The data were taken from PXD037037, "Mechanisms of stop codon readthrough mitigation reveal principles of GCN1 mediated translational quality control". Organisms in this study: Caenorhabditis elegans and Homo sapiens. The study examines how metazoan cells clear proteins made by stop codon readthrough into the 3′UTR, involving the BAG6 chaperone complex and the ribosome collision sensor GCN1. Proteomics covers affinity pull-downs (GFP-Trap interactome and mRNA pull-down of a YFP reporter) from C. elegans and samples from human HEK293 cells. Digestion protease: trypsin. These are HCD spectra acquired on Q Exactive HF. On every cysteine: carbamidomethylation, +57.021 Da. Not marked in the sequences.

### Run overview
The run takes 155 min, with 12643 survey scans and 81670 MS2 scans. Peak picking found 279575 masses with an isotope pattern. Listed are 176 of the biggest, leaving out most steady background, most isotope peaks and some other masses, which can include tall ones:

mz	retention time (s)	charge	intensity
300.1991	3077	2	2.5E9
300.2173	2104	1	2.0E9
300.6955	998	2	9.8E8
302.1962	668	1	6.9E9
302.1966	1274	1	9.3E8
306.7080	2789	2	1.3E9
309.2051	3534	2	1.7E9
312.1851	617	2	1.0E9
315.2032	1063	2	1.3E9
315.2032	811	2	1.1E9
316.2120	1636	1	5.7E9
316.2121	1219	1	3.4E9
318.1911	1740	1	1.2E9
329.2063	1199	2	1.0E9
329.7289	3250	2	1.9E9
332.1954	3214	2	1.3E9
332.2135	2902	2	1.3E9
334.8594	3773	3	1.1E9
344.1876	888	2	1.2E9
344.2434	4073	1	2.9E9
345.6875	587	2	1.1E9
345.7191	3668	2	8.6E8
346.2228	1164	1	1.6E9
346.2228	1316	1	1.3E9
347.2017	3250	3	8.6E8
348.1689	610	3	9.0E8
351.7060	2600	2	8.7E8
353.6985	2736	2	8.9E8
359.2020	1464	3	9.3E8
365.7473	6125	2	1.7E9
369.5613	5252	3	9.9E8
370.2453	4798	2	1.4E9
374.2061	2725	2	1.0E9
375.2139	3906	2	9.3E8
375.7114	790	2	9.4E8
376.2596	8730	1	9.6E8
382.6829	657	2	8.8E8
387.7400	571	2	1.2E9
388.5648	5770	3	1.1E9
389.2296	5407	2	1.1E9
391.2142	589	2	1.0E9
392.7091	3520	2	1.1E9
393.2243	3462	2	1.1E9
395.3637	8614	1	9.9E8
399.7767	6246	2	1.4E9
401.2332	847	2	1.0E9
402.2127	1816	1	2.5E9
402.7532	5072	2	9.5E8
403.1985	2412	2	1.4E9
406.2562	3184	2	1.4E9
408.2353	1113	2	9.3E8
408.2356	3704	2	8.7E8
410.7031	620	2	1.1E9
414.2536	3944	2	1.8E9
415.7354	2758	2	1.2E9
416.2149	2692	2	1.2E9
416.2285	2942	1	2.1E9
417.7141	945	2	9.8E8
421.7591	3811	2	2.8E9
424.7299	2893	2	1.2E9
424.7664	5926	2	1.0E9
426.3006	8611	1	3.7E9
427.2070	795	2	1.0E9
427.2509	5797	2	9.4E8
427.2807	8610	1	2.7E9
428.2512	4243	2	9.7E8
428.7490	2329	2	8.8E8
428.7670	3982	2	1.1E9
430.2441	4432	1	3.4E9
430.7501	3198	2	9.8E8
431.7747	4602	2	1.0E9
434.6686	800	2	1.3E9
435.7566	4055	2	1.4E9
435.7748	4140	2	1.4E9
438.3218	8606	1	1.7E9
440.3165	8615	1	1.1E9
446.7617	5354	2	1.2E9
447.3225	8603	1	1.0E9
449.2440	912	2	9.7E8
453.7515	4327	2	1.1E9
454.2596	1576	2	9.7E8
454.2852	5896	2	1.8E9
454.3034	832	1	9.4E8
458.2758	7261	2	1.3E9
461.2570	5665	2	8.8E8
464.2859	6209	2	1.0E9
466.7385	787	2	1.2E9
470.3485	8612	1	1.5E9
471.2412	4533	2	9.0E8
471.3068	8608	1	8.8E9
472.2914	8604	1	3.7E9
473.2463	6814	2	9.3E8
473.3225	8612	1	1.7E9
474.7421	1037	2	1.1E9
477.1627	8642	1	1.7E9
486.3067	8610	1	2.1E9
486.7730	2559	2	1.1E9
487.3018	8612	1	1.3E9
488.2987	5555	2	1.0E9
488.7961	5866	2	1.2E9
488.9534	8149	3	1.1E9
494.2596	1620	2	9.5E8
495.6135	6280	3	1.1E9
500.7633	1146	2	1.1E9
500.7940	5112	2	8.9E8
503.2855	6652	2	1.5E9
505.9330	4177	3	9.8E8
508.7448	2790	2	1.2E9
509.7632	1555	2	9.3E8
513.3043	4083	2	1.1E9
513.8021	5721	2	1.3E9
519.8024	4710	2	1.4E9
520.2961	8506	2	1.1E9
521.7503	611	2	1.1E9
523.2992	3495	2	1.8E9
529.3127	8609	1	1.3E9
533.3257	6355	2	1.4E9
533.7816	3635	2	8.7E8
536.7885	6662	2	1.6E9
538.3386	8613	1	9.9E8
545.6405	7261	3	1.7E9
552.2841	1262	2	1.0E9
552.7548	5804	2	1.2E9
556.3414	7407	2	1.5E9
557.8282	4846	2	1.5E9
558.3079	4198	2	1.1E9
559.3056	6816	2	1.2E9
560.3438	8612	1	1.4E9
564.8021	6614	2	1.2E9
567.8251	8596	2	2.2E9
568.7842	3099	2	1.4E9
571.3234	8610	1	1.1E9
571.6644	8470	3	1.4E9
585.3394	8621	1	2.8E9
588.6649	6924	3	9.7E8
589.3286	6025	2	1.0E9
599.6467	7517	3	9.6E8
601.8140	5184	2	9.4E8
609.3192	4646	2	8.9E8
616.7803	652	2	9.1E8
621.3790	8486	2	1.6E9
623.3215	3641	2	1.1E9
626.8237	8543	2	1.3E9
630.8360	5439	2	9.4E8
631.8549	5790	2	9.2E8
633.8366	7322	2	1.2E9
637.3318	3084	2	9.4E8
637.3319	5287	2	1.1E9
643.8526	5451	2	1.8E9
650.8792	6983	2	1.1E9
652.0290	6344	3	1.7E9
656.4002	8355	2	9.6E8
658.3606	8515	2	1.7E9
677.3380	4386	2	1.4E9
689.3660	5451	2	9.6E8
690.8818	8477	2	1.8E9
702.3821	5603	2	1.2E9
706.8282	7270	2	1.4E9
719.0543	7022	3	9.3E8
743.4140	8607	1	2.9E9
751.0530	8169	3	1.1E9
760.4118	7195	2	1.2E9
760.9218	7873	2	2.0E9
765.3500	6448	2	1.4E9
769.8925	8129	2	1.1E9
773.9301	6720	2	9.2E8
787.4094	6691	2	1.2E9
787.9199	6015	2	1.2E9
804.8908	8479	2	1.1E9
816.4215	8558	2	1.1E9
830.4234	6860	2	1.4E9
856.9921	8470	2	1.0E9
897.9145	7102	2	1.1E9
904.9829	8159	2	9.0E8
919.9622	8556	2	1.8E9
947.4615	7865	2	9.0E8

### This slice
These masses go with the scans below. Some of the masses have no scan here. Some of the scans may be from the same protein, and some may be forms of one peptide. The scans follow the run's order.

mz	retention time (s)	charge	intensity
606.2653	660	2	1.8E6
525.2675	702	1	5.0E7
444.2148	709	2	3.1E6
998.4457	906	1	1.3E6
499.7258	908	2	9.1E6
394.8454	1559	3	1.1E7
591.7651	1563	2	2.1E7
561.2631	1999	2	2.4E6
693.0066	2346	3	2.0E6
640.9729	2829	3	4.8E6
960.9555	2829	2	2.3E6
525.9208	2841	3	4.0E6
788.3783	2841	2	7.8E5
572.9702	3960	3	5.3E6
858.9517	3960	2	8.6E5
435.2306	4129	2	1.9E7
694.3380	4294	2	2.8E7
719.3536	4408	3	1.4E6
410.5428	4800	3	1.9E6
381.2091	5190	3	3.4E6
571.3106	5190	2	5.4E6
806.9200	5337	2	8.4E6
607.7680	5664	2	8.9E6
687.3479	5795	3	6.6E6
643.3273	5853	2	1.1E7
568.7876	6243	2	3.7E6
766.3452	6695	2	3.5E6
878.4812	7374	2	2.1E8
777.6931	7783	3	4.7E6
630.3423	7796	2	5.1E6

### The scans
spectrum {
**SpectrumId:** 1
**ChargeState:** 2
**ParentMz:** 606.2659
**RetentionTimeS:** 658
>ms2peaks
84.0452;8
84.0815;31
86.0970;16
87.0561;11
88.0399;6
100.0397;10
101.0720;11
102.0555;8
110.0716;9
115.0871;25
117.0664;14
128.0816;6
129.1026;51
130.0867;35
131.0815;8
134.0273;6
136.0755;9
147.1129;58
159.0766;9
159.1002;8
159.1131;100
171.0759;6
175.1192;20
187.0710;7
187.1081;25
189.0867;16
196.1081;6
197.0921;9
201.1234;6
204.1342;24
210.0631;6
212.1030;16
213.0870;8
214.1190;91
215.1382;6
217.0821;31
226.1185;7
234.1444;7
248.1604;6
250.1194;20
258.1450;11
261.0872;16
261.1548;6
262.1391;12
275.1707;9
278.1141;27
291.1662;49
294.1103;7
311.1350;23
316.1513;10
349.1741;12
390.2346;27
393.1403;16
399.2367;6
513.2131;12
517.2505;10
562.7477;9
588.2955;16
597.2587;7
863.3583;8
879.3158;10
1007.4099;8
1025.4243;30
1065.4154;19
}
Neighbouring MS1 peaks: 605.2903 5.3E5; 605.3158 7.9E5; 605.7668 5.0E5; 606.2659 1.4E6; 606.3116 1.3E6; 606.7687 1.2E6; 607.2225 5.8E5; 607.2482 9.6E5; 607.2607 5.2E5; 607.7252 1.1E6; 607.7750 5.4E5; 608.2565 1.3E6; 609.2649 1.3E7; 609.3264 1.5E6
Ranked matches: not identified

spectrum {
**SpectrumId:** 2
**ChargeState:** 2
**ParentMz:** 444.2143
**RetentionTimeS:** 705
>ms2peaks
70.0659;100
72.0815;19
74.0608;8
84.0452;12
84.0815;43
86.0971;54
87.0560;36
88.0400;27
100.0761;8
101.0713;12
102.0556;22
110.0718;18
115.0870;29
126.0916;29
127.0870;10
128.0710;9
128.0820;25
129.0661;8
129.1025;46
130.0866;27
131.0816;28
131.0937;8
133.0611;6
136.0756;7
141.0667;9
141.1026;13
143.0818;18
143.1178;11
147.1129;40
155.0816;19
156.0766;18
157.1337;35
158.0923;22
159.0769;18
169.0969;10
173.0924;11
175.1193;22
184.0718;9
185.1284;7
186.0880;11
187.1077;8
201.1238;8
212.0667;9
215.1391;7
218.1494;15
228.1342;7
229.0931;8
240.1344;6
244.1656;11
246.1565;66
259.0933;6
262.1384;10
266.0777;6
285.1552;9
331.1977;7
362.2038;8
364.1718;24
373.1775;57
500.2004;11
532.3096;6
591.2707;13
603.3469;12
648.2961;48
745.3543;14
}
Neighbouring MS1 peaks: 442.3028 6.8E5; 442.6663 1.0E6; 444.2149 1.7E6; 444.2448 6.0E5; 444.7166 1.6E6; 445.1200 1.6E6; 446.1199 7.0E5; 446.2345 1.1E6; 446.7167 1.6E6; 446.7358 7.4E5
Ranked matches:
  AAPGTEDAR, confident, 98%
Source protein: Spliceosome associated factor 3, U4/U6 recycling protein (sart-3, Q17430)
Assignments:
70.0659,imm P
74.0608,imm T
84.0452,imm E-H2O
88.0400,imm D
102.0556,imm E
115.0870,a2
143.0818,b2
158.0923,y1-NH3
175.1193,y1
240.1344,b3
246.1565,y2
364.1718,y7-H2O++
373.1775,y7++
500.2004,int PGTED
591.2707,y5
648.2961,y6
745.3543,y7

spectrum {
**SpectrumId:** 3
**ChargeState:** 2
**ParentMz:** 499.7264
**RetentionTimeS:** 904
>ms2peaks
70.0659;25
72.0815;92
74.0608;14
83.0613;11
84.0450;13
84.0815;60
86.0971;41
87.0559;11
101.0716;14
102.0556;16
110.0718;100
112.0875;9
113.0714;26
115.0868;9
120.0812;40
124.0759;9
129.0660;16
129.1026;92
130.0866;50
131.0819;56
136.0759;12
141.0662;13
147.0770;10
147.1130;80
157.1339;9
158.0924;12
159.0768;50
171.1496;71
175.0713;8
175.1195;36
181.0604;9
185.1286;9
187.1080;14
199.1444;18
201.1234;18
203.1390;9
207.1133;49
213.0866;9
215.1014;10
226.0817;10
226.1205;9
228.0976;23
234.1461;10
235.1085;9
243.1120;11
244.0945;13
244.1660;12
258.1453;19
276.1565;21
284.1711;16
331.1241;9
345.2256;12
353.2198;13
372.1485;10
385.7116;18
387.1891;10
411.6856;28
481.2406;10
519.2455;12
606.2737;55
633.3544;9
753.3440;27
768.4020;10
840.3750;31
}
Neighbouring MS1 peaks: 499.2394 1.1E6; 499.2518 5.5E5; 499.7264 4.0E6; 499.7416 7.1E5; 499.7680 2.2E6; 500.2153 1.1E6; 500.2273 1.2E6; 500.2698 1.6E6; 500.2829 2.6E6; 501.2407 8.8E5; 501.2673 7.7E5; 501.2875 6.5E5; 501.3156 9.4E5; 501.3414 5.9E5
Ranked matches:
  ASSFSNEEK, confident, 99%
Source protein: Non-muscle myosin heavy chain II (nmy-2, Q22869)
Assignments:
84.0450,imm E-H2O
84.0815,imm K-NH3
87.0559,imm N
102.0556,imm E
120.0812,imm F
129.1026,y1-H2O
130.0866,y1-NH3
131.0819,a2
141.0662,b2-H2O
147.1130,y1
159.0768,b2
228.0976,b3-H2O
258.1453,y2-H2O
276.1565,y2
331.1241,int SNE
387.1891,y3-H2O
411.6856,y7-H2O++
519.2455,y4
606.2737,y5
753.3440,y6
840.3750,y7

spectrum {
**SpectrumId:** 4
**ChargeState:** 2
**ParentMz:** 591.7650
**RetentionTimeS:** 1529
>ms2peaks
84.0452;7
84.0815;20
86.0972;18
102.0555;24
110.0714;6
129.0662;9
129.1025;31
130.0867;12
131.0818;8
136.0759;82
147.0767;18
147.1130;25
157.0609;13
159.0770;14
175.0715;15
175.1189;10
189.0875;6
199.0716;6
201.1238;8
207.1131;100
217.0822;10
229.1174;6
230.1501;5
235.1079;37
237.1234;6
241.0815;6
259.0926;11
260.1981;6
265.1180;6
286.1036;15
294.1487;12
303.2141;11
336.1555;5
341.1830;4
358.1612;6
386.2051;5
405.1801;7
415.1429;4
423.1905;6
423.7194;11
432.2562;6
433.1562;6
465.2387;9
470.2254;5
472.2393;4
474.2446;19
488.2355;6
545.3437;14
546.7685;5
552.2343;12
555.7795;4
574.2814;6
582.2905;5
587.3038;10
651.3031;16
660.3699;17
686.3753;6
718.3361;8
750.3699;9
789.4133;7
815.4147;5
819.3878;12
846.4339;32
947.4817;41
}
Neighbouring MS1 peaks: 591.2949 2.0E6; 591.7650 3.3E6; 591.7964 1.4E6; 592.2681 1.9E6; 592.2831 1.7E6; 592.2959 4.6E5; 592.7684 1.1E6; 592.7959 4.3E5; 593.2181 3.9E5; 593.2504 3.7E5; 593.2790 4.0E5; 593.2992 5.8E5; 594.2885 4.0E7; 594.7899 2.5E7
Ranked matches:
  SSEEVVEEM(ox)K, confident, 99%
Source protein: Non-muscle myosin heavy chain II (nmy-2, Q22869)
Assignments:
84.0452,imm E-H2O
84.0815,imm K-NH3
102.0555,imm E
129.1025,y1-H2O
130.0867,y1-NH3
147.0767,a2
147.1130,y1
157.0609,b2-H2O
175.0715,b2
230.1501,y2-CH4SO
286.1036,b3-H2O
294.1487,y2
405.1801,y3-H2O
415.1429,b4-H2O
423.1905,y3
433.1562,b4
488.2355,y4-CH4SO
552.2343,y4
587.3038,y5-CH4SO
651.3031,y5
686.3753,y6-CH4SO
750.3699,y6
815.4147,y7-CH4SO

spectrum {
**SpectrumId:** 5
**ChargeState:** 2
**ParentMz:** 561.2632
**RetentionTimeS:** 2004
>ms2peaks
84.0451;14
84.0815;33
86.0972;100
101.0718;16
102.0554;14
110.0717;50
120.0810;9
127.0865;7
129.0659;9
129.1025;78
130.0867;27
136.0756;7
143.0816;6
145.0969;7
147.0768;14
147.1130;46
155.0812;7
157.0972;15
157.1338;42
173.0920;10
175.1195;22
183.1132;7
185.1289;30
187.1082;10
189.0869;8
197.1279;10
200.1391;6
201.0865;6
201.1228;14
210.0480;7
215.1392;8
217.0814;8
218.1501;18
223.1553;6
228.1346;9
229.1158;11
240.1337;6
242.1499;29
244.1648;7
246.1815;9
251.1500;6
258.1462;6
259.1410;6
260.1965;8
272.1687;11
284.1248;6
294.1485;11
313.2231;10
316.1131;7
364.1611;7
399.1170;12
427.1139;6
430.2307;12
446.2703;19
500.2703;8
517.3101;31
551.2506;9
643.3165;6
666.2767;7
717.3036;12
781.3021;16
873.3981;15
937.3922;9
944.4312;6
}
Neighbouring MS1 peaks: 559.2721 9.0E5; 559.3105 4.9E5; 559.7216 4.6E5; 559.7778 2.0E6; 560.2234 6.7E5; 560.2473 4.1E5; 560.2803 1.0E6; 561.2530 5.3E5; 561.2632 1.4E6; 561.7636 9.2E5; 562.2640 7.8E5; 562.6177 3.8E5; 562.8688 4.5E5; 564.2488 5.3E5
Ranked matches:
  LAGVDDGAEM(ox)K, confident, 99%
Source protein: Non-muscle myosin heavy chain II (nmy-2, Q22869)
Assignments:
84.0451,imm E-H2O
84.0815,imm K-NH3
86.0972,imm L/I
102.0554,imm E
129.1025,y1-H2O
130.0867,y1-NH3
147.1130,y1
157.1338,a2
185.1289,b2
228.1346,int AGV
242.1499,b3
294.1485,y2
430.2307,y4-CH4SO
551.2506,y5
666.2767,y6
717.3036,y7-CH4SO
781.3021,y7
873.3981,y9-CH4SO
937.3922,y9
944.4312,y10-CH4SO

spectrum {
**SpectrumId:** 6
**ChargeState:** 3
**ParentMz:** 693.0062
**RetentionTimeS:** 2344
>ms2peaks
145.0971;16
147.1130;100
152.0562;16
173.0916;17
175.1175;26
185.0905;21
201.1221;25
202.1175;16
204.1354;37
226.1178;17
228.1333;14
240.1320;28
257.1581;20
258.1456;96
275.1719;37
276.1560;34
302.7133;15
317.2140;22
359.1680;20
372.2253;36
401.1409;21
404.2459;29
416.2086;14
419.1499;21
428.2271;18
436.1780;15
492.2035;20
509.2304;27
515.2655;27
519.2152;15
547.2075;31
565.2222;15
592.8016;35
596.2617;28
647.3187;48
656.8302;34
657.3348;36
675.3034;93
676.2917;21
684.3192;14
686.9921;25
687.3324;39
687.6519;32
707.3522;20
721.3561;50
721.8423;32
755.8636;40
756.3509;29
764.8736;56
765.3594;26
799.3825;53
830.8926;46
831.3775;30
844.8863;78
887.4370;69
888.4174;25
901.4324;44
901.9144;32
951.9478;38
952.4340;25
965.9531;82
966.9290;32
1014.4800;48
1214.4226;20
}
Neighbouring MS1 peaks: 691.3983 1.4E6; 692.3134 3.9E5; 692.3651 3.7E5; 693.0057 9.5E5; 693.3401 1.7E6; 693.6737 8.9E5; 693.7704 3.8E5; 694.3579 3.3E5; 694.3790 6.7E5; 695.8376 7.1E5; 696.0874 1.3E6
Ranked matches:
  RAAETQLREEQESCLEK, confident, 99%
Source protein: Non-muscle myosin heavy chain II (nmy-2, Q22869)
Assignments:
147.1130,y1
258.1456,y2-H2O
276.1560,y2
428.2271,b4
592.8016,b10++
656.8302,b11++
657.3348,b6
687.3324,precursor-NH3+++
721.3561,b12++
755.8636,b13-H2O++
764.8736,b13++
844.8863,b14++
901.4324,b15++
951.9478,y16-H2O++
952.4340,y16-NH3++
965.9531,b16++

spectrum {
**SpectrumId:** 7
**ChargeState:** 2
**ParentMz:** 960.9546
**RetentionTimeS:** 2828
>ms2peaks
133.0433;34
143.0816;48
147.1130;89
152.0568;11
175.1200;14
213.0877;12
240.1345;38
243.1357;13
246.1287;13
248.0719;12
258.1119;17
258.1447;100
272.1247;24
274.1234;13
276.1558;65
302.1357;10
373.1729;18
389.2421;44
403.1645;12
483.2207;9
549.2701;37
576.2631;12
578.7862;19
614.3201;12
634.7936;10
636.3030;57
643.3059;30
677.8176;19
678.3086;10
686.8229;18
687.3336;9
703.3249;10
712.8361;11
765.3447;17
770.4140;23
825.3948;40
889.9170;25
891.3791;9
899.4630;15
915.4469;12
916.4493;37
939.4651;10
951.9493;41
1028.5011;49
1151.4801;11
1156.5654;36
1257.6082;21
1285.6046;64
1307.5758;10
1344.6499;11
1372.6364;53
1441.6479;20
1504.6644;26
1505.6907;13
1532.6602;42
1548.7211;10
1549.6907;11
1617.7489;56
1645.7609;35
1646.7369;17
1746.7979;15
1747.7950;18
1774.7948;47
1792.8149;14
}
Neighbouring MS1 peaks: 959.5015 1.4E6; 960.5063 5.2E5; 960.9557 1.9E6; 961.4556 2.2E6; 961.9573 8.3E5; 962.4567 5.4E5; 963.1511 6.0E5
Compared with scan 6, this peptide measures about 156.10 Da lighter. Shared peaks include scan 6's y1 and y2. Moved by the same mass, divided by the ion's charge: that scan's b4 to 272.1247 (b3 here), b11++ to 578.7862 (b10++ here), b12++ to 643.3059 (b11++ here), b13++ to 686.8229 (b12++ here).
Ranked matches:
  AAETQLREEQESCLEK, confident, 99%
Source protein: Non-muscle myosin heavy chain II (nmy-2, Q22869)
Assignments:
133.0433,imm C(cam)
143.0816,b2
147.1130,y1
243.1357,int LE
246.1287,int CL-CO
248.0719,int SC
258.1447,y2-H2O
272.1247,b3
274.1234,int CL
276.1558,y2
302.1357,int AET
373.1729,b4
389.2421,y3
403.1645,int CLE
483.2207,b5-H2O
549.2701,y4
578.7862,b10++
614.3201,b6
634.7936,b11-NH3++
636.3030,y5
643.3059,b11++
677.8176,b12-H2O++
678.3086,b12-NH3++
686.8229,b12++
765.3447,y6
770.4140,b7
825.3948,y13++
889.9170,y14++
899.4630,b8
951.9493,precursor-H2O++
1028.5011,b9
1151.4801,y9
1156.5654,b10
1257.6082,a11
1285.6046,b11
1344.6499,a12
1372.6364,b12
1504.6644,a13
1532.6602,b13
1548.7211,y12
1617.7489,a14
1645.7609,b14
1746.7979,a15
1747.7950,a15 13C
1774.7948,b15

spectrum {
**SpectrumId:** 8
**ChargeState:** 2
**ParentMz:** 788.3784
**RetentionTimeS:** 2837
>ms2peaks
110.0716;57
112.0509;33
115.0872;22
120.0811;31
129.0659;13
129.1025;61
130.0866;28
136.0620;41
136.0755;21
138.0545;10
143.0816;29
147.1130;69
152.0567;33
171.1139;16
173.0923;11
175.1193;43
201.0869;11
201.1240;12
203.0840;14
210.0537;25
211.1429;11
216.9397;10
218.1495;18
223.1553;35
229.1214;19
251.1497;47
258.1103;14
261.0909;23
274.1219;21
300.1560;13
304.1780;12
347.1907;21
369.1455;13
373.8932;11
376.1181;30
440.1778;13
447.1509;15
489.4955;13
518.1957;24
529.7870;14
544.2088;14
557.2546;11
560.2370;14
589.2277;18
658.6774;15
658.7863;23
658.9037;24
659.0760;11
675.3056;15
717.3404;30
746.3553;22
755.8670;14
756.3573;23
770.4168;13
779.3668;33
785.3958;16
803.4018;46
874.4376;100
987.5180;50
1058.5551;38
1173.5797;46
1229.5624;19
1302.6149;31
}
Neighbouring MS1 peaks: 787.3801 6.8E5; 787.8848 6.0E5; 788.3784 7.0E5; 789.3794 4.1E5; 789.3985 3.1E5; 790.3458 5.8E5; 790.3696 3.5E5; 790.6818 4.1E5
Ranked matches:
  AAMEDALAGQRDAEK, confident, 98%
Source protein: Non-muscle myosin heavy chain II (nmy-2, Q22869)
Assignments:
115.0872,a2
129.0659,int AG
129.1025,y1-H2O
130.0866,y1-NH3
143.0816,b2
147.1130,y1
173.0923,int AE-CO
201.0869,int AE
203.0840,int AM
261.0909,int ME
274.1219,b3
300.1560,int DAL
347.1907,y3
376.1181,int MED
447.1509,int AMED
518.1957,b5
529.7870,y10++
589.2277,b6
717.3404,y13++
779.3668,precursor-H2O++
785.3958,y7-H2O
803.4018,y7
874.4376,y8
987.5180,y9
1058.5551,y10
1173.5797,y11
1229.5624,b12
1302.6149,y12

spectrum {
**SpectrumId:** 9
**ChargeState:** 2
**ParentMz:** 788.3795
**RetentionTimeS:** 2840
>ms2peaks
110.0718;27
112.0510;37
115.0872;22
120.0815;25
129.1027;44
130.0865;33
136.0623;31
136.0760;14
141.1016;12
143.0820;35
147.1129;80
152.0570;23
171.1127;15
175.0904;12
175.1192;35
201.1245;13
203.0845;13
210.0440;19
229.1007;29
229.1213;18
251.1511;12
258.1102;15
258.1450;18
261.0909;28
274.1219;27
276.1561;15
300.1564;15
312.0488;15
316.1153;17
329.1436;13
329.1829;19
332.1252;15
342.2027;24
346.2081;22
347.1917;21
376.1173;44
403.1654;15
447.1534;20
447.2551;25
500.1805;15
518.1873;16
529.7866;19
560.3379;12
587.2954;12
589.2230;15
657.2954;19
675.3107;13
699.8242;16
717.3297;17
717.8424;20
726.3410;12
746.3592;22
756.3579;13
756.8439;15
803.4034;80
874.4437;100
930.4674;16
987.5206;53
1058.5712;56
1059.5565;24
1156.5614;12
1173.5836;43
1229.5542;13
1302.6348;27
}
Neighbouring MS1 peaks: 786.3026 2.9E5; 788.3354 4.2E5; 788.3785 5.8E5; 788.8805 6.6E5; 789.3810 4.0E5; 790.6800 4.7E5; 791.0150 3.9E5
The same precursor as scan 8 and at about the same time. The peaks in common include that scan's y7, y8, y9, y10, y10++, y11, y12 and y13++.
Ranked matches:
  AAMEDALAGQRDAEK, confident, 99%
Source protein: Non-muscle myosin heavy chain II (nmy-2, Q22869)
Assignments:
115.0872,a2
129.1027,y1-H2O
130.0865,y1-NH3
143.0820,b2
147.1129,y1
175.0904,int AM-CO
203.0845,int AM
258.1450,y2-H2O
261.0909,int ME
274.1219,b3
276.1561,y2
300.1564,int DAL
316.1153,int EDA
329.1829,y3-H2O
332.1252,int AME
347.1917,y3
376.1173,int MED
403.1654,b4
447.1534,int AMED
500.1805,b5-H2O
518.1873,b5
529.7866,y10++
587.2954,y11++
589.2230,b6
717.3297,y13++
803.4034,y7
874.4437,y8
987.5206,y9
1058.5712,y10
1156.5614,y11-NH3
1173.5836,y11
1229.5542,b12
1302.6348,y12

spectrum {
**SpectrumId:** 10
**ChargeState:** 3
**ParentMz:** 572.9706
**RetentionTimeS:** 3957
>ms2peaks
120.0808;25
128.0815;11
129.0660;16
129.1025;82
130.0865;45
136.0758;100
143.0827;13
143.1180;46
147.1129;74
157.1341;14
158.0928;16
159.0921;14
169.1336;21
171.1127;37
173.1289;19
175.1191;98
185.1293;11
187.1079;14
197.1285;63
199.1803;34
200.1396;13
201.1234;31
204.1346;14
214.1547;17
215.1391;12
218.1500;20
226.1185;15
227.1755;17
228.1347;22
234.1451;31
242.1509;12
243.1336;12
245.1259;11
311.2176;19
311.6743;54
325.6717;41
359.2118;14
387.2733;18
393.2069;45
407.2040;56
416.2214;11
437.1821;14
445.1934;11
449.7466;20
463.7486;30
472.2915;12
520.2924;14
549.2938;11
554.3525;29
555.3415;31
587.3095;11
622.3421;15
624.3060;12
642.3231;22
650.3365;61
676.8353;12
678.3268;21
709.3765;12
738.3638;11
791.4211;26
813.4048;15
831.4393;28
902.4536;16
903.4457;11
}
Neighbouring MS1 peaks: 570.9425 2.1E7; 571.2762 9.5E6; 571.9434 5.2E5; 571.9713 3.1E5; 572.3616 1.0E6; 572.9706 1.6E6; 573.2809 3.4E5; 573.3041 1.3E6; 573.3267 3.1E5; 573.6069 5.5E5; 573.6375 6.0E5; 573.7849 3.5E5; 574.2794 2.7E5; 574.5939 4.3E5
Ranked matches:
  VQREHYLLEDSLSK, confident, 99%
Source protein: Non-muscle myosin heavy chain II (nmy-2, Q22869)
Assignments:
129.1025,y1-H2O
130.0865,y1-NH3
136.0758,imm Y
147.1129,y1
200.1396,a2
228.1347,b2
234.1451,y2
325.6717,b5++
407.2040,b6++
445.1934,int LEDS
463.7486,b7++
520.2924,b8++
549.2938,y5
622.3421,a5
642.3231,b10++
650.3365,b5
676.8353,b11-H2O++
678.3268,y6
791.4211,y7
813.4048,b6

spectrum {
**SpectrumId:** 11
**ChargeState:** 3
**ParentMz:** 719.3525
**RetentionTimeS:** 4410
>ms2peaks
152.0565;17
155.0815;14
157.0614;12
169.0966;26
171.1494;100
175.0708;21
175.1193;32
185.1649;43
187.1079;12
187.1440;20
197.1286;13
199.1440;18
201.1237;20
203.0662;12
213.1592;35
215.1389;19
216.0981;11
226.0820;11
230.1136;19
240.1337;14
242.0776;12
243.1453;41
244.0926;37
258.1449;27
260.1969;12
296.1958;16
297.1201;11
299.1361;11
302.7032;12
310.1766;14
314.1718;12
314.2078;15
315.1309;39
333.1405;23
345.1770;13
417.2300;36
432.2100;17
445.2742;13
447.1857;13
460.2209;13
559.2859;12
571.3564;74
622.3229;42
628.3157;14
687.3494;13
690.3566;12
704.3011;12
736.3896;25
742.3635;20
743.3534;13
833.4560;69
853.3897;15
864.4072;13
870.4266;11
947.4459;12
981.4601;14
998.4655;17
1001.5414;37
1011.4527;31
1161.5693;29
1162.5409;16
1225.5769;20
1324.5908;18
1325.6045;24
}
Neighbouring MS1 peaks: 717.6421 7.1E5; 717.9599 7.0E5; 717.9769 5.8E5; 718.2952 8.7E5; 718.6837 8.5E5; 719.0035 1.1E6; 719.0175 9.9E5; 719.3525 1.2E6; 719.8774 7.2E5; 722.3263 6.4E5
Ranked matches:
  SSSAVSSSNASSTPAPGSFAVQK as its M+2 isotope, probable, 90%
Source protein: Spliceosome associated factor 3, U4/U6 recycling protein (sart-3, Q17430)
Assignments:
157.0614,b2-H2O
175.0708,b2
244.0926,b3-H2O
258.1449,y2-NH3
315.1309,b4-H2O
333.1405,b4
345.1770,int SSAV
417.2300,y8++
432.2100,b5
445.2742,y4
460.2209,int PGSFA
559.2859,int PGSFAV
736.3896,y7
833.4560,y8
853.3897,y18-NH3++
1001.5414,y10

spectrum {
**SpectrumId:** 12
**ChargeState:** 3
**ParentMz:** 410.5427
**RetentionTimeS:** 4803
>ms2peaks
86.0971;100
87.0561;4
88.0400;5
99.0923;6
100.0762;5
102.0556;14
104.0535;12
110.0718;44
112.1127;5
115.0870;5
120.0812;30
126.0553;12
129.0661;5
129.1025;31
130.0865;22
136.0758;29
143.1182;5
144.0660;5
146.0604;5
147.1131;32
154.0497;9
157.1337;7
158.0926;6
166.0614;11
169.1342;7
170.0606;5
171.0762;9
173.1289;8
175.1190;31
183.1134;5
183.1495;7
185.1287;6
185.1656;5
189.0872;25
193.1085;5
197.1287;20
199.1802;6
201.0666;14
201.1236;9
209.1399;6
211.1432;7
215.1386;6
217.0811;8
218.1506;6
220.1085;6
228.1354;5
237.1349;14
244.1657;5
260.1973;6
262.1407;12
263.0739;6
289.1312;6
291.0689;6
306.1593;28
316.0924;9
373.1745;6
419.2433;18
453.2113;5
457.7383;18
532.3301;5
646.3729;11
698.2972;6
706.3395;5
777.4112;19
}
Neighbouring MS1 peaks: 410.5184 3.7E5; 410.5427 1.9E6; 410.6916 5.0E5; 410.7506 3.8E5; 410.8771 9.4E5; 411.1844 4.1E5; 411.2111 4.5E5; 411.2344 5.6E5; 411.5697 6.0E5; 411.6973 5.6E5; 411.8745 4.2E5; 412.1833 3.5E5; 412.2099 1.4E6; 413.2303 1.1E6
Ranked matches:
  SEVHMNLIMR, confident, 99%
Source protein: Polysaccharide biosynthesis domain-containing protein (CELE_Y54E5A.5, Q9XWK2)
Assignments:
86.0971,imm L/I
87.0561,imm N
102.0556,imm E
104.0535,imm M
110.0718,imm H
158.0926,y1-NH3
175.1190,y1
189.0872,a2
209.1399,int VH-CO
217.0811,b2
228.1354,int NL
237.1349,int VH
289.1312,y2-NH3
306.1593,y2
419.2433,y3
453.2113,b4
457.7383,y7++
532.3301,y4
646.3729,y5
698.2972,b6
777.4112,y6

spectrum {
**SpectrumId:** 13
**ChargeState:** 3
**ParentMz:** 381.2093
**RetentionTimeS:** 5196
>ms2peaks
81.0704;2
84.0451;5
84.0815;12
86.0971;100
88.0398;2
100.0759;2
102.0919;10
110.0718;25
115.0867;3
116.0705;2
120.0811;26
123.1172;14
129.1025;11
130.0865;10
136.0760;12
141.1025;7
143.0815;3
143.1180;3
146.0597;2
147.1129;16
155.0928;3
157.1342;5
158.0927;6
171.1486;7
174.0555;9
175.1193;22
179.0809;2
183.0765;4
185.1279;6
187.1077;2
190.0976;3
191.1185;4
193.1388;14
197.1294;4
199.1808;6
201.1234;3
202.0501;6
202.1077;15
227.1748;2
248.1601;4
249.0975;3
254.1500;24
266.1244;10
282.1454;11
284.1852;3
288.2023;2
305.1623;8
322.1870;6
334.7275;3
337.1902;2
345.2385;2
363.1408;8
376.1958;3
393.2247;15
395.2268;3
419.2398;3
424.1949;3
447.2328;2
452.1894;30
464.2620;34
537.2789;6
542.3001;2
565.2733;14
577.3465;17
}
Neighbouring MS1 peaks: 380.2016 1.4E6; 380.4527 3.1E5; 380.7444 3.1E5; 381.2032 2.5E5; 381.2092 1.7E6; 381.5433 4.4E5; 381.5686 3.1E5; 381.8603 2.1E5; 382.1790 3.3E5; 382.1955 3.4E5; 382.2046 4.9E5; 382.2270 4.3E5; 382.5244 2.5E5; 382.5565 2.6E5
Ranked matches:
  HQDAILAAFR, confident, 99%
Source protein: Polysaccharide biosynthesis domain-containing protein (CELE_Y54E5A.5, Q9XWK2)
Assignments:
84.0451,imm Q-NH3
86.0971,imm L/I
88.0398,imm D
110.0718,imm H
115.0867,int AA-CO
120.0811,imm F
143.0815,int AA
157.1342,int AI-CO
158.0927,y1-NH3
175.1193,y1
185.1279,int AI
199.1808,int IL-CO
227.1748,int IL
249.0975,b2-NH3
266.1244,b2
305.1623,y2-NH3
322.1870,y2
363.1408,b3-H2O
376.1958,y3-NH3
393.2247,y3
424.1949,a4
447.2328,y4-NH3
452.1894,b4
464.2620,y4
537.2789,a5
565.2733,b5
577.3465,y5

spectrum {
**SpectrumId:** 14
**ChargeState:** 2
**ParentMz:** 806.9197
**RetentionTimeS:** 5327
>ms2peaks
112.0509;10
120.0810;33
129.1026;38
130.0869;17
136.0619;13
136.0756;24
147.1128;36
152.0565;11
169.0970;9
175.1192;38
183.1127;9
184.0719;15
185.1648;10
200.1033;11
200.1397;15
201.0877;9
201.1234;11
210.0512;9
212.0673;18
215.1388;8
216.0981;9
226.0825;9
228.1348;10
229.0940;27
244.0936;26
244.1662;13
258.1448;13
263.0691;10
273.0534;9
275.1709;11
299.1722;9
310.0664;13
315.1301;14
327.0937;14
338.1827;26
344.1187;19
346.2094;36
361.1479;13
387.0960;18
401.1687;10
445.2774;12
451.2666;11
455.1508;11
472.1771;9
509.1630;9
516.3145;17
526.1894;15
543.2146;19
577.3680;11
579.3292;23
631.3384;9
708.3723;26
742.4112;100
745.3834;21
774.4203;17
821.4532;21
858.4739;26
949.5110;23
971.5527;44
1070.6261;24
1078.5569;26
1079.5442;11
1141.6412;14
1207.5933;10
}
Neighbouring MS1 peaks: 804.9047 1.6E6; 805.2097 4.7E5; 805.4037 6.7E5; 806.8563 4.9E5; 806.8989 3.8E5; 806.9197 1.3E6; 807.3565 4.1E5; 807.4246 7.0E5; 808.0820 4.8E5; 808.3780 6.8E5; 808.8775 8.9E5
Ranked matches:
  NNDQAVLLNDAVAQK, confident, 99%
Source protein: Non-muscle myosin heavy chain II (nmy-2, Q22869)
Assignments:
129.1026,y1-H2O
130.0869,y1-NH3
147.1128,y1
212.0673,b2-NH3
229.0940,b2
258.1448,y2-NH3
275.1709,y2
299.1722,int QAV
315.1301,int DQA
327.0937,b3-NH3
344.1187,b3
346.2094,y3
445.2774,y4
455.1508,b4-NH3
472.1771,b4
516.3145,y5
526.1894,b5-NH3
543.2146,b5
631.3384,y6
745.3834,y7
858.4739,y8
971.5527,y9
1070.6261,y10
1141.6412,y11

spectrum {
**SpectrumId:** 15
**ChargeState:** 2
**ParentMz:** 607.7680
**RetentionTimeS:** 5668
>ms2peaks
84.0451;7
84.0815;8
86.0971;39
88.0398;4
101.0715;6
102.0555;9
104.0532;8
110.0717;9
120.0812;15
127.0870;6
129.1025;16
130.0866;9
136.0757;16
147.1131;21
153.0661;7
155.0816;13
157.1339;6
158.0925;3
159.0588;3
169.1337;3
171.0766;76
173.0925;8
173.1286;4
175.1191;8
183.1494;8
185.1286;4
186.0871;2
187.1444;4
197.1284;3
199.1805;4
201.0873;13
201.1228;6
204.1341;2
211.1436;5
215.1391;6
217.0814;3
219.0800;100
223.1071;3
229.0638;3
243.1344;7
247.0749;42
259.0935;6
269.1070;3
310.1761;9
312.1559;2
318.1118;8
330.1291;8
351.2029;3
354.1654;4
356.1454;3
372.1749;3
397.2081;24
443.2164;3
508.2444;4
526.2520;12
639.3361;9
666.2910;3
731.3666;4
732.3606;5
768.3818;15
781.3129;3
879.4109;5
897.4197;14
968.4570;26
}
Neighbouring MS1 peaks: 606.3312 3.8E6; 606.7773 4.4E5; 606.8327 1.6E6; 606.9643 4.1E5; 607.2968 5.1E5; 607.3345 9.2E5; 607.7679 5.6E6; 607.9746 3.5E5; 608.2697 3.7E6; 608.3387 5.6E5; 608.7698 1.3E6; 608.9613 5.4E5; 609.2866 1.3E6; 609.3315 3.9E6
Ranked matches:
  DMAEELESYK, confident, 99%
Source protein: Non-muscle myosin heavy chain II (nmy-2, Q22869)
Assignments:
84.0451,imm E-H2O
84.0815,imm K-NH3
86.0971,imm L/I
88.0398,a1
102.0555,imm E
104.0532,imm M
129.1025,y1-H2O
130.0866,y1-NH3
136.0757,imm Y
147.1131,y1
173.0925,int AE-CO
201.0873,int AE
215.1391,int EL-CO
217.0814,int ES
219.0800,a2
229.0638,b2-H2O
243.1344,int EL
247.0749,b2
259.0935,int EE
310.1761,y2
318.1118,b3
330.1291,int AEE
354.1654,int EEL-H2O
372.1749,int EEL
397.2081,y3
443.2164,int AEEL
508.2444,y4-H2O
526.2520,y4
639.3361,y5
768.3818,y6
879.4109,y7-H2O
897.4197,y7
968.4570,y8

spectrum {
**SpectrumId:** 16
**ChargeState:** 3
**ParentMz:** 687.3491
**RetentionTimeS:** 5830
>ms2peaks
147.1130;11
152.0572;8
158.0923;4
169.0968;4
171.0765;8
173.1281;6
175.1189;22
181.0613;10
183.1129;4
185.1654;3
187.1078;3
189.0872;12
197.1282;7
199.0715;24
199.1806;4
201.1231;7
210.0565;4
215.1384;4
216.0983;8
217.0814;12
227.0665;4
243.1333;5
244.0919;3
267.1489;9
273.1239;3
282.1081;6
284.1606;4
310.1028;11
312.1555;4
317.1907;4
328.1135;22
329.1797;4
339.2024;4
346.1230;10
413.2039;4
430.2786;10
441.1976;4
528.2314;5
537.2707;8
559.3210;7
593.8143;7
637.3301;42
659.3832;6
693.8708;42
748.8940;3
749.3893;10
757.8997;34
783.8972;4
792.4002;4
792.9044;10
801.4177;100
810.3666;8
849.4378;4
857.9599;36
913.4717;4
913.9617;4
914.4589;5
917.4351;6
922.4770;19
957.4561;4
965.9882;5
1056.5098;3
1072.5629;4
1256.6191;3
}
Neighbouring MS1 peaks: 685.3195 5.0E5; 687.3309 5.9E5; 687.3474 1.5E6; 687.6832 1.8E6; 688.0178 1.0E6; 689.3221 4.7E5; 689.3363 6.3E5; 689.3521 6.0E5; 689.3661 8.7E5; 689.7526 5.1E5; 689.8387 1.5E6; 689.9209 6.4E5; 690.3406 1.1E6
Ranked matches:
  ESELSQISIRNDEELAAR, confident, 99%
Source protein: Non-muscle myosin heavy chain II (nmy-2, Q22869)
Assignments:
158.0923,y1-NH3
173.1281,int LS-CO
175.1189,y1
183.1129,int LS-H2O
189.0872,a2
199.0715,b2-H2O
201.1231,int LS
215.1384,int EL-CO
216.0983,int SQ
217.0814,b2
243.1333,int EL
317.1907,y3
328.1135,b3-H2O
329.1797,int LSQ
346.1230,b3
430.2786,y4
441.1976,b4-H2O
528.2314,b5-H2O
537.2707,y9++
559.3210,y5
593.8143,y10++
637.3301,y11++
693.8708,y12++
748.8940,y13-H2O++
749.3893,y13-NH3++
757.8997,y13++
792.4002,y14-H2O++
792.9044,y14-NH3++
801.4177,y14++
849.4378,y15-NH3++
857.9599,y15++
913.4717,y16-H2O++
913.9617,y16-NH3++
914.4589,y16-NH3++ 13C
917.4351,y8
922.4770,y16++
965.9882,y17++
1056.5098,y9-NH3
1256.6191,y11-NH3

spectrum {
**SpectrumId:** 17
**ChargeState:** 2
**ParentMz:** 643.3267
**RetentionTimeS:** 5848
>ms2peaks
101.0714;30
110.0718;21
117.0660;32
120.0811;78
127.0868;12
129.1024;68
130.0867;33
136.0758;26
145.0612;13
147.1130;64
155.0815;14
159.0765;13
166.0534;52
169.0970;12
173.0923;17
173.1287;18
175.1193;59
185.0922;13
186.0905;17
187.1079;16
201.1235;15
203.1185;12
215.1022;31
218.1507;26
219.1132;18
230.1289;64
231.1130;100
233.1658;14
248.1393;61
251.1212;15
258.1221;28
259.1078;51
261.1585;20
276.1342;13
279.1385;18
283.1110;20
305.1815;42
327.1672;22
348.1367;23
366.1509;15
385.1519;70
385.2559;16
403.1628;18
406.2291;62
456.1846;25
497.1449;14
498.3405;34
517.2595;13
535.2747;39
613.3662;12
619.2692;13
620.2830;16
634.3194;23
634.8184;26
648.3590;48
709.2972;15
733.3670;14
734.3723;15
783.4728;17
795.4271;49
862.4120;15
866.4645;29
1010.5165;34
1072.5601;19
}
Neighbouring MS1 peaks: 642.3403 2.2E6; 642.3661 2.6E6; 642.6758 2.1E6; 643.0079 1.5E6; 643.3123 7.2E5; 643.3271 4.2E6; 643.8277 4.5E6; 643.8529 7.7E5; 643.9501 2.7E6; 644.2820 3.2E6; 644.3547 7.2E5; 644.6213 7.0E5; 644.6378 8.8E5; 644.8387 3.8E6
Ranked matches:
  QFGSAFLETSAK, confident, 99%
Source protein: Ras-related protein Rap-1 (rap-1, Q18246)
Assignments:
101.0714,a1
117.0660,int GS-CO
120.0811,imm F
129.1024,y1-H2O
130.0867,y1-NH3
145.0612,int GS
147.1130,y1
159.0765,int SA
201.1235,y2-NH3
218.1507,y2
219.1132,int AF
233.1658,int FL-CO
248.1393,a2
258.1221,b2-H2O
259.1078,b2-NH3
261.1585,int FL
276.1342,b2
305.1815,y3
403.1628,b4-NH3
406.2291,y4
517.2595,y5-H2O
535.2747,y5
620.2830,b6-H2O
634.3194,precursor-H2O++
634.8184,precursor-NH3++
648.3590,y6
733.3670,b7-H2O
795.4271,y7
862.4120,b8-H2O
866.4645,y8
1010.5165,y10

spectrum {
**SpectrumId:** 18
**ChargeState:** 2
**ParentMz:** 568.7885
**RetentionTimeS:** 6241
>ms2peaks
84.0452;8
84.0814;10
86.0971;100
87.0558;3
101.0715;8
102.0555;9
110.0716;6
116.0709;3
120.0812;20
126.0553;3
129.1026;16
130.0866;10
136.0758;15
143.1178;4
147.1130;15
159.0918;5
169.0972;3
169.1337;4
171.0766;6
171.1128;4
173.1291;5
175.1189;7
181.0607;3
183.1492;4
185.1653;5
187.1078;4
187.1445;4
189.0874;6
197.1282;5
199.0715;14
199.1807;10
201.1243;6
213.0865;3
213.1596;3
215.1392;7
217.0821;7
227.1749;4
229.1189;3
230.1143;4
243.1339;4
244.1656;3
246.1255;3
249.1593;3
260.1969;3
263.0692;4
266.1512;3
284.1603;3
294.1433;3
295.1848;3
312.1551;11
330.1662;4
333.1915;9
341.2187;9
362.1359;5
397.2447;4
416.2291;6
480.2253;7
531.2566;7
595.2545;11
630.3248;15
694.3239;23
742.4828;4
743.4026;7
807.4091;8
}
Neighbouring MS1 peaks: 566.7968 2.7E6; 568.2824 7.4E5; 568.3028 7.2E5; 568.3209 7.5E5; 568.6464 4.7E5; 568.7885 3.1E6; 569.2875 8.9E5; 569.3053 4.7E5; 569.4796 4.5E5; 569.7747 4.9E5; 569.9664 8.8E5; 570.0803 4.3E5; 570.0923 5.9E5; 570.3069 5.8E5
Ranked matches:
  ESLIVDM(ox)WK, confident, 99%
Source protein: Non-muscle myosin heavy chain II (nmy-2, Q22869)
Assignments:
84.0452,imm E-H2O
84.0814,imm K-NH3
86.0971,imm L/I
102.0555,a1
129.1026,y1-H2O
130.0866,y1-NH3
147.1130,y1
159.0918,imm W
173.1291,int SL-CO
185.1653,int IV-CO
189.0874,a2
199.0715,b2-H2O
199.1807,int LI-CO
201.1243,int SL
213.1596,int IV
217.0821,b2
227.1749,int LI
263.0692,int DM(ox)
312.1551,b3-H2O
330.1662,b3
333.1915,y2
362.1359,int VDM(ox)
416.2291,y3-CH4SO
480.2253,y3
531.2566,y4-CH4SO
595.2545,y4
630.3248,y5-CH4SO
694.3239,y5
807.4091,y6

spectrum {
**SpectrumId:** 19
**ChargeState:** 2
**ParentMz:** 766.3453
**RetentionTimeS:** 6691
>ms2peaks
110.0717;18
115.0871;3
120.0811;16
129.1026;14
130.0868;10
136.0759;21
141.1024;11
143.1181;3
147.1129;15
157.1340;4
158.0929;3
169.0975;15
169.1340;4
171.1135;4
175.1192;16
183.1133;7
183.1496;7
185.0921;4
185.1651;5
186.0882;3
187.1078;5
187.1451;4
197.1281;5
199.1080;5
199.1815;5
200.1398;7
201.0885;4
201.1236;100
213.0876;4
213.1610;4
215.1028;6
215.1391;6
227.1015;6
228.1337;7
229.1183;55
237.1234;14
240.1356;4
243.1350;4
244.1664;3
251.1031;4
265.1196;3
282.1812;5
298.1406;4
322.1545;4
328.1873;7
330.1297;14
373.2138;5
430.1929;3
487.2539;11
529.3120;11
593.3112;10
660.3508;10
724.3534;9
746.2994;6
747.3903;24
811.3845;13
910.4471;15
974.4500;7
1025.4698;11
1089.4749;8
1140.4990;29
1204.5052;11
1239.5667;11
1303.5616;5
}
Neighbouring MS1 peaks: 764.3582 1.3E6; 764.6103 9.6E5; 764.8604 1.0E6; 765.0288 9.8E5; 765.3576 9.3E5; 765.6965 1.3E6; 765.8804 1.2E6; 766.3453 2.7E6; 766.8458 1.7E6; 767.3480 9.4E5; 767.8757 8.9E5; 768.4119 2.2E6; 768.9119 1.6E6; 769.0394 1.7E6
Ranked matches:
  DIVDDYSMGTLM(ox)R, confident, 99%
Source protein: Polysaccharide biosynthesis domain-containing protein (CELE_Y54E5A.5, Q9XWK2)
Assignments:
136.0759,imm Y
158.0929,y1-NH3
175.1192,y1
185.1651,int IV-CO
187.1078,int VD-CO
187.1451,int TL-CO
197.1281,int TL-H2O
201.1236,a2
213.1610,int IV
215.1028,int VD
215.1391,int TL
229.1183,b2
251.1031,int YS
322.1545,y2
328.1873,b3
330.1297,int VDD
529.3120,y5-CH4SO
593.3112,y5
660.3508,y6-CH4SO
724.3534,y6
747.3903,y7-CH4SO
811.3845,y7
910.4471,y8-CH4SO
974.4500,y8
1025.4698,y9-CH4SO
1089.4749,y9
1140.4990,y10-CH4SO
1204.5052,y10
1239.5667,y11-CH4SO
1303.5616,y11

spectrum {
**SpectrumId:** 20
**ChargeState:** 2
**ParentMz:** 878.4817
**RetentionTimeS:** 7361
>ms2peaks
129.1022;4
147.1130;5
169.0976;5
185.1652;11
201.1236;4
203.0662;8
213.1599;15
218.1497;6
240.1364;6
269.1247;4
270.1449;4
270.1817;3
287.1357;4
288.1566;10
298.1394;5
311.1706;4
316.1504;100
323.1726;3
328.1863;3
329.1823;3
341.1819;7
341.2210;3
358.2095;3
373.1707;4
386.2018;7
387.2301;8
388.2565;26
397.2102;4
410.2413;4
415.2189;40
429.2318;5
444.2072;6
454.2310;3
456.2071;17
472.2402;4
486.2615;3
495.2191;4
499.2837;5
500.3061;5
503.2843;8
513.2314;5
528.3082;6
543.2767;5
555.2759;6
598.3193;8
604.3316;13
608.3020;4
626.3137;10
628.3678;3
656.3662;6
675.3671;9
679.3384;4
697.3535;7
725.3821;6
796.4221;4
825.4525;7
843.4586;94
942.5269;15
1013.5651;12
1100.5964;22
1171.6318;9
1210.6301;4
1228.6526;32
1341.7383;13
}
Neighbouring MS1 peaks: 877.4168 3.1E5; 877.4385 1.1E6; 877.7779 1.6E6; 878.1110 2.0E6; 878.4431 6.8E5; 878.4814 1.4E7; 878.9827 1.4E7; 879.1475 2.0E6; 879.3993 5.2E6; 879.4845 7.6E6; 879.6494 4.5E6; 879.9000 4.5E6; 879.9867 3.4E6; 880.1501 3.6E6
Ranked matches: none found

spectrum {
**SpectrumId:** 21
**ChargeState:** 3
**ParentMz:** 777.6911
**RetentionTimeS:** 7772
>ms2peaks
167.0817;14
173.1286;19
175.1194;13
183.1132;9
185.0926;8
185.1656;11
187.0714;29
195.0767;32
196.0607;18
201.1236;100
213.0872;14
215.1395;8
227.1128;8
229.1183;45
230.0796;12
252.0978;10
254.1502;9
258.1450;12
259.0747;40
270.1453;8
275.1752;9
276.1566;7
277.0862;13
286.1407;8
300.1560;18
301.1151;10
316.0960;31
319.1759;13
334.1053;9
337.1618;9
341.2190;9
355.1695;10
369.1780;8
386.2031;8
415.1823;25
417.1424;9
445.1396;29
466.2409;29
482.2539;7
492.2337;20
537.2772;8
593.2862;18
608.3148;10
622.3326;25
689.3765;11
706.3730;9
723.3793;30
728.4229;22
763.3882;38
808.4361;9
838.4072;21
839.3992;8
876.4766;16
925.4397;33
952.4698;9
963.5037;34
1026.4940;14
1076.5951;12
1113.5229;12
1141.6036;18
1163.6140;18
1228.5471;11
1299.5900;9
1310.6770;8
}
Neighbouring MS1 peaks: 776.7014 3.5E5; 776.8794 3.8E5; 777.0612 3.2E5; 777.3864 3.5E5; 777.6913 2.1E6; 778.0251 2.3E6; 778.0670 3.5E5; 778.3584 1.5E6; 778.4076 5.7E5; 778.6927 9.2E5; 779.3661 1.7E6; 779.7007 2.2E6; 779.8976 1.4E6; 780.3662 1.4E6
Ranked matches:
  DIADVCSLSAADSTSDTGVFGSR, confident, 99%
Source protein: Non-muscle myosin heavy chain II (nmy-2, Q22869)
Assignments:
175.1194,y1
201.1236,a2
229.1183,b2
258.1450,int TGV
286.1407,int ADV
300.1560,b3
319.1759,y3
415.1823,b4
466.2409,y4
622.3326,y6
723.3793,y7
838.4072,y8
925.4397,y9
1026.4940,y10
1113.5229,y11
1228.5471,y12
1299.5900,y13

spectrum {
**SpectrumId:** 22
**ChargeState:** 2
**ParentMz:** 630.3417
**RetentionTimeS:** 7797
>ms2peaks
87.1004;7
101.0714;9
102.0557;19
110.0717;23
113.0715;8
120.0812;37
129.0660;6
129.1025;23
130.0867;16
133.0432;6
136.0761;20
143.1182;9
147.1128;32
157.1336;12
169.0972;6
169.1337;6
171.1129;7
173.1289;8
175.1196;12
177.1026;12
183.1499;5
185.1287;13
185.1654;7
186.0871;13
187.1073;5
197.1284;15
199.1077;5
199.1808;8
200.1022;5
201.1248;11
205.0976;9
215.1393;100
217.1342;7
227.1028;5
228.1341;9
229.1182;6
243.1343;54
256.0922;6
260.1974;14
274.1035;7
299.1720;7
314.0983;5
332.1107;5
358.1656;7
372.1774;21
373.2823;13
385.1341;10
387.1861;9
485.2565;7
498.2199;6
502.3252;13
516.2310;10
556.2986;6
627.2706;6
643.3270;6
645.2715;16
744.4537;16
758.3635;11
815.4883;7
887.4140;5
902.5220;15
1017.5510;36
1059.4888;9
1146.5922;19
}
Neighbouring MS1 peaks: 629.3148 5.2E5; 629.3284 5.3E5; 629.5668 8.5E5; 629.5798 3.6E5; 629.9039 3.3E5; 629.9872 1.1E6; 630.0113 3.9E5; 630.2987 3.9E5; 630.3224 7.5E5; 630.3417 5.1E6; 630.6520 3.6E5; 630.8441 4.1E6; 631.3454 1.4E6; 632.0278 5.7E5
Ranked matches:
  IEDSALEELIK, confident, 99%
Source protein: Lon protease homolog, mitochondrial (lonp-1, O44952)
Assignments:
102.0557,imm E
129.1025,y1-H2O
130.0867,y1-NH3
147.1128,y1
157.1336,int AL-CO
185.1287,int AL
215.1393,a2
243.1343,b2
256.0922,int DSA-H2O
260.1974,y2
274.1035,int DSA
314.0983,int EDS-H2O
332.1107,int EDS
358.1656,b3
372.1774,int LEE
373.2823,y3
387.1861,int DSAL
498.2199,b5-H2O
502.3252,y4
516.2310,b5
744.4537,y6
758.3635,b7
815.4883,y7
902.5220,y8
1017.5510,y9
1146.5922,y10

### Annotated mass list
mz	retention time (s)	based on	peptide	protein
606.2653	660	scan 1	unknown	-
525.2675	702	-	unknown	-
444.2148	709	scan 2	AAPGTEDAR	sart-3
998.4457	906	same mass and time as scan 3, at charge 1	ASSFSNEEK	nmy-2
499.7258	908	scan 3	ASSFSNEEK	nmy-2
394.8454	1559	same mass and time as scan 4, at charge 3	SSEEVVEEM(ox)K	nmy-2
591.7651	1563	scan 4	SSEEVVEEM(ox)K	nmy-2
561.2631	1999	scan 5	LAGVDDGAEM(ox)K	nmy-2
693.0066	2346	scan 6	RAAETQLREEQESCLEK	nmy-2
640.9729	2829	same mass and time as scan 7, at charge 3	AAETQLREEQESCLEK	nmy-2
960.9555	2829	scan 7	AAETQLREEQESCLEK	nmy-2
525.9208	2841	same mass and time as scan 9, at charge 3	AAMEDALAGQRDAEK	nmy-2
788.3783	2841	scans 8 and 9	AAMEDALAGQRDAEK	nmy-2
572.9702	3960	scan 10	VQREHYLLEDSLSK	nmy-2
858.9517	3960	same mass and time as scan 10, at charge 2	VQREHYLLEDSLSK	nmy-2
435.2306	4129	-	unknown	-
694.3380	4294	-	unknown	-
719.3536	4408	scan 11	SSSAVSSSNASSTPAPGSFAVQK as its M+2 isotope	sart-3
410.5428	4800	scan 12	SEVHMNLIMR	Polysaccharide biosynthesis domain-containing protein (Q9XWK2)
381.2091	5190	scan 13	HQDAILAAFR	Polysaccharide biosynthesis domain-containing protein (Q9XWK2)
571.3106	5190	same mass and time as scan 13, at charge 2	HQDAILAAFR	Polysaccharide biosynthesis domain-containing protein (Q9XWK2)
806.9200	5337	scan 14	NNDQAVLLNDAVAQK	nmy-2
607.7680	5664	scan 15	DMAEELESYK	nmy-2
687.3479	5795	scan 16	ESELSQISIRNDEELAAR	nmy-2
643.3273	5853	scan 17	QFGSAFLETSAK	rap-1
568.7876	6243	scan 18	ESLIVDM(ox)WK	nmy-2
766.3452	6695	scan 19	DIVDDYSMGTLM(ox)R	Polysaccharide biosynthesis domain-containing protein (Q9XWK2)
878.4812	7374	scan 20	unknown	-
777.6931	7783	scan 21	DIADVCSLSAADSTSDTGVFGSR	nmy-2
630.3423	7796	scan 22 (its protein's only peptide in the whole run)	IEDSALEELIK	lonp-1 (rests on one peptide)

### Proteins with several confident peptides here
- Scans 2 and 11: 2 peptides of Spliceosome associated factor 3, U4/U6 recycling protein (sart-3, Q17430). These scans cover residues 562-593 of its 836 residues.
- Scans 3, 4, 5, 6, 7, 8, 9, 10, 14, 15, 16, 18 and 21: 12 peptides of Non-muscle myosin heavy chain II (nmy-2, Q22869). These scans cover residues 305-318, 329-339, 379-393, 621-652, 1068-1084, 1099-1116, 1153-1162, 1199-1208, 1674-1688 and 1730-1738 of its 2003 residues.
- Scans 12, 13 and 19: 3 peptides of Polysaccharide biosynthesis domain-containing protein (CELE_Y54E5A.5, Q9XWK2). These scans cover residues 28-37, 48-57 and 91-103 of its 153 residues.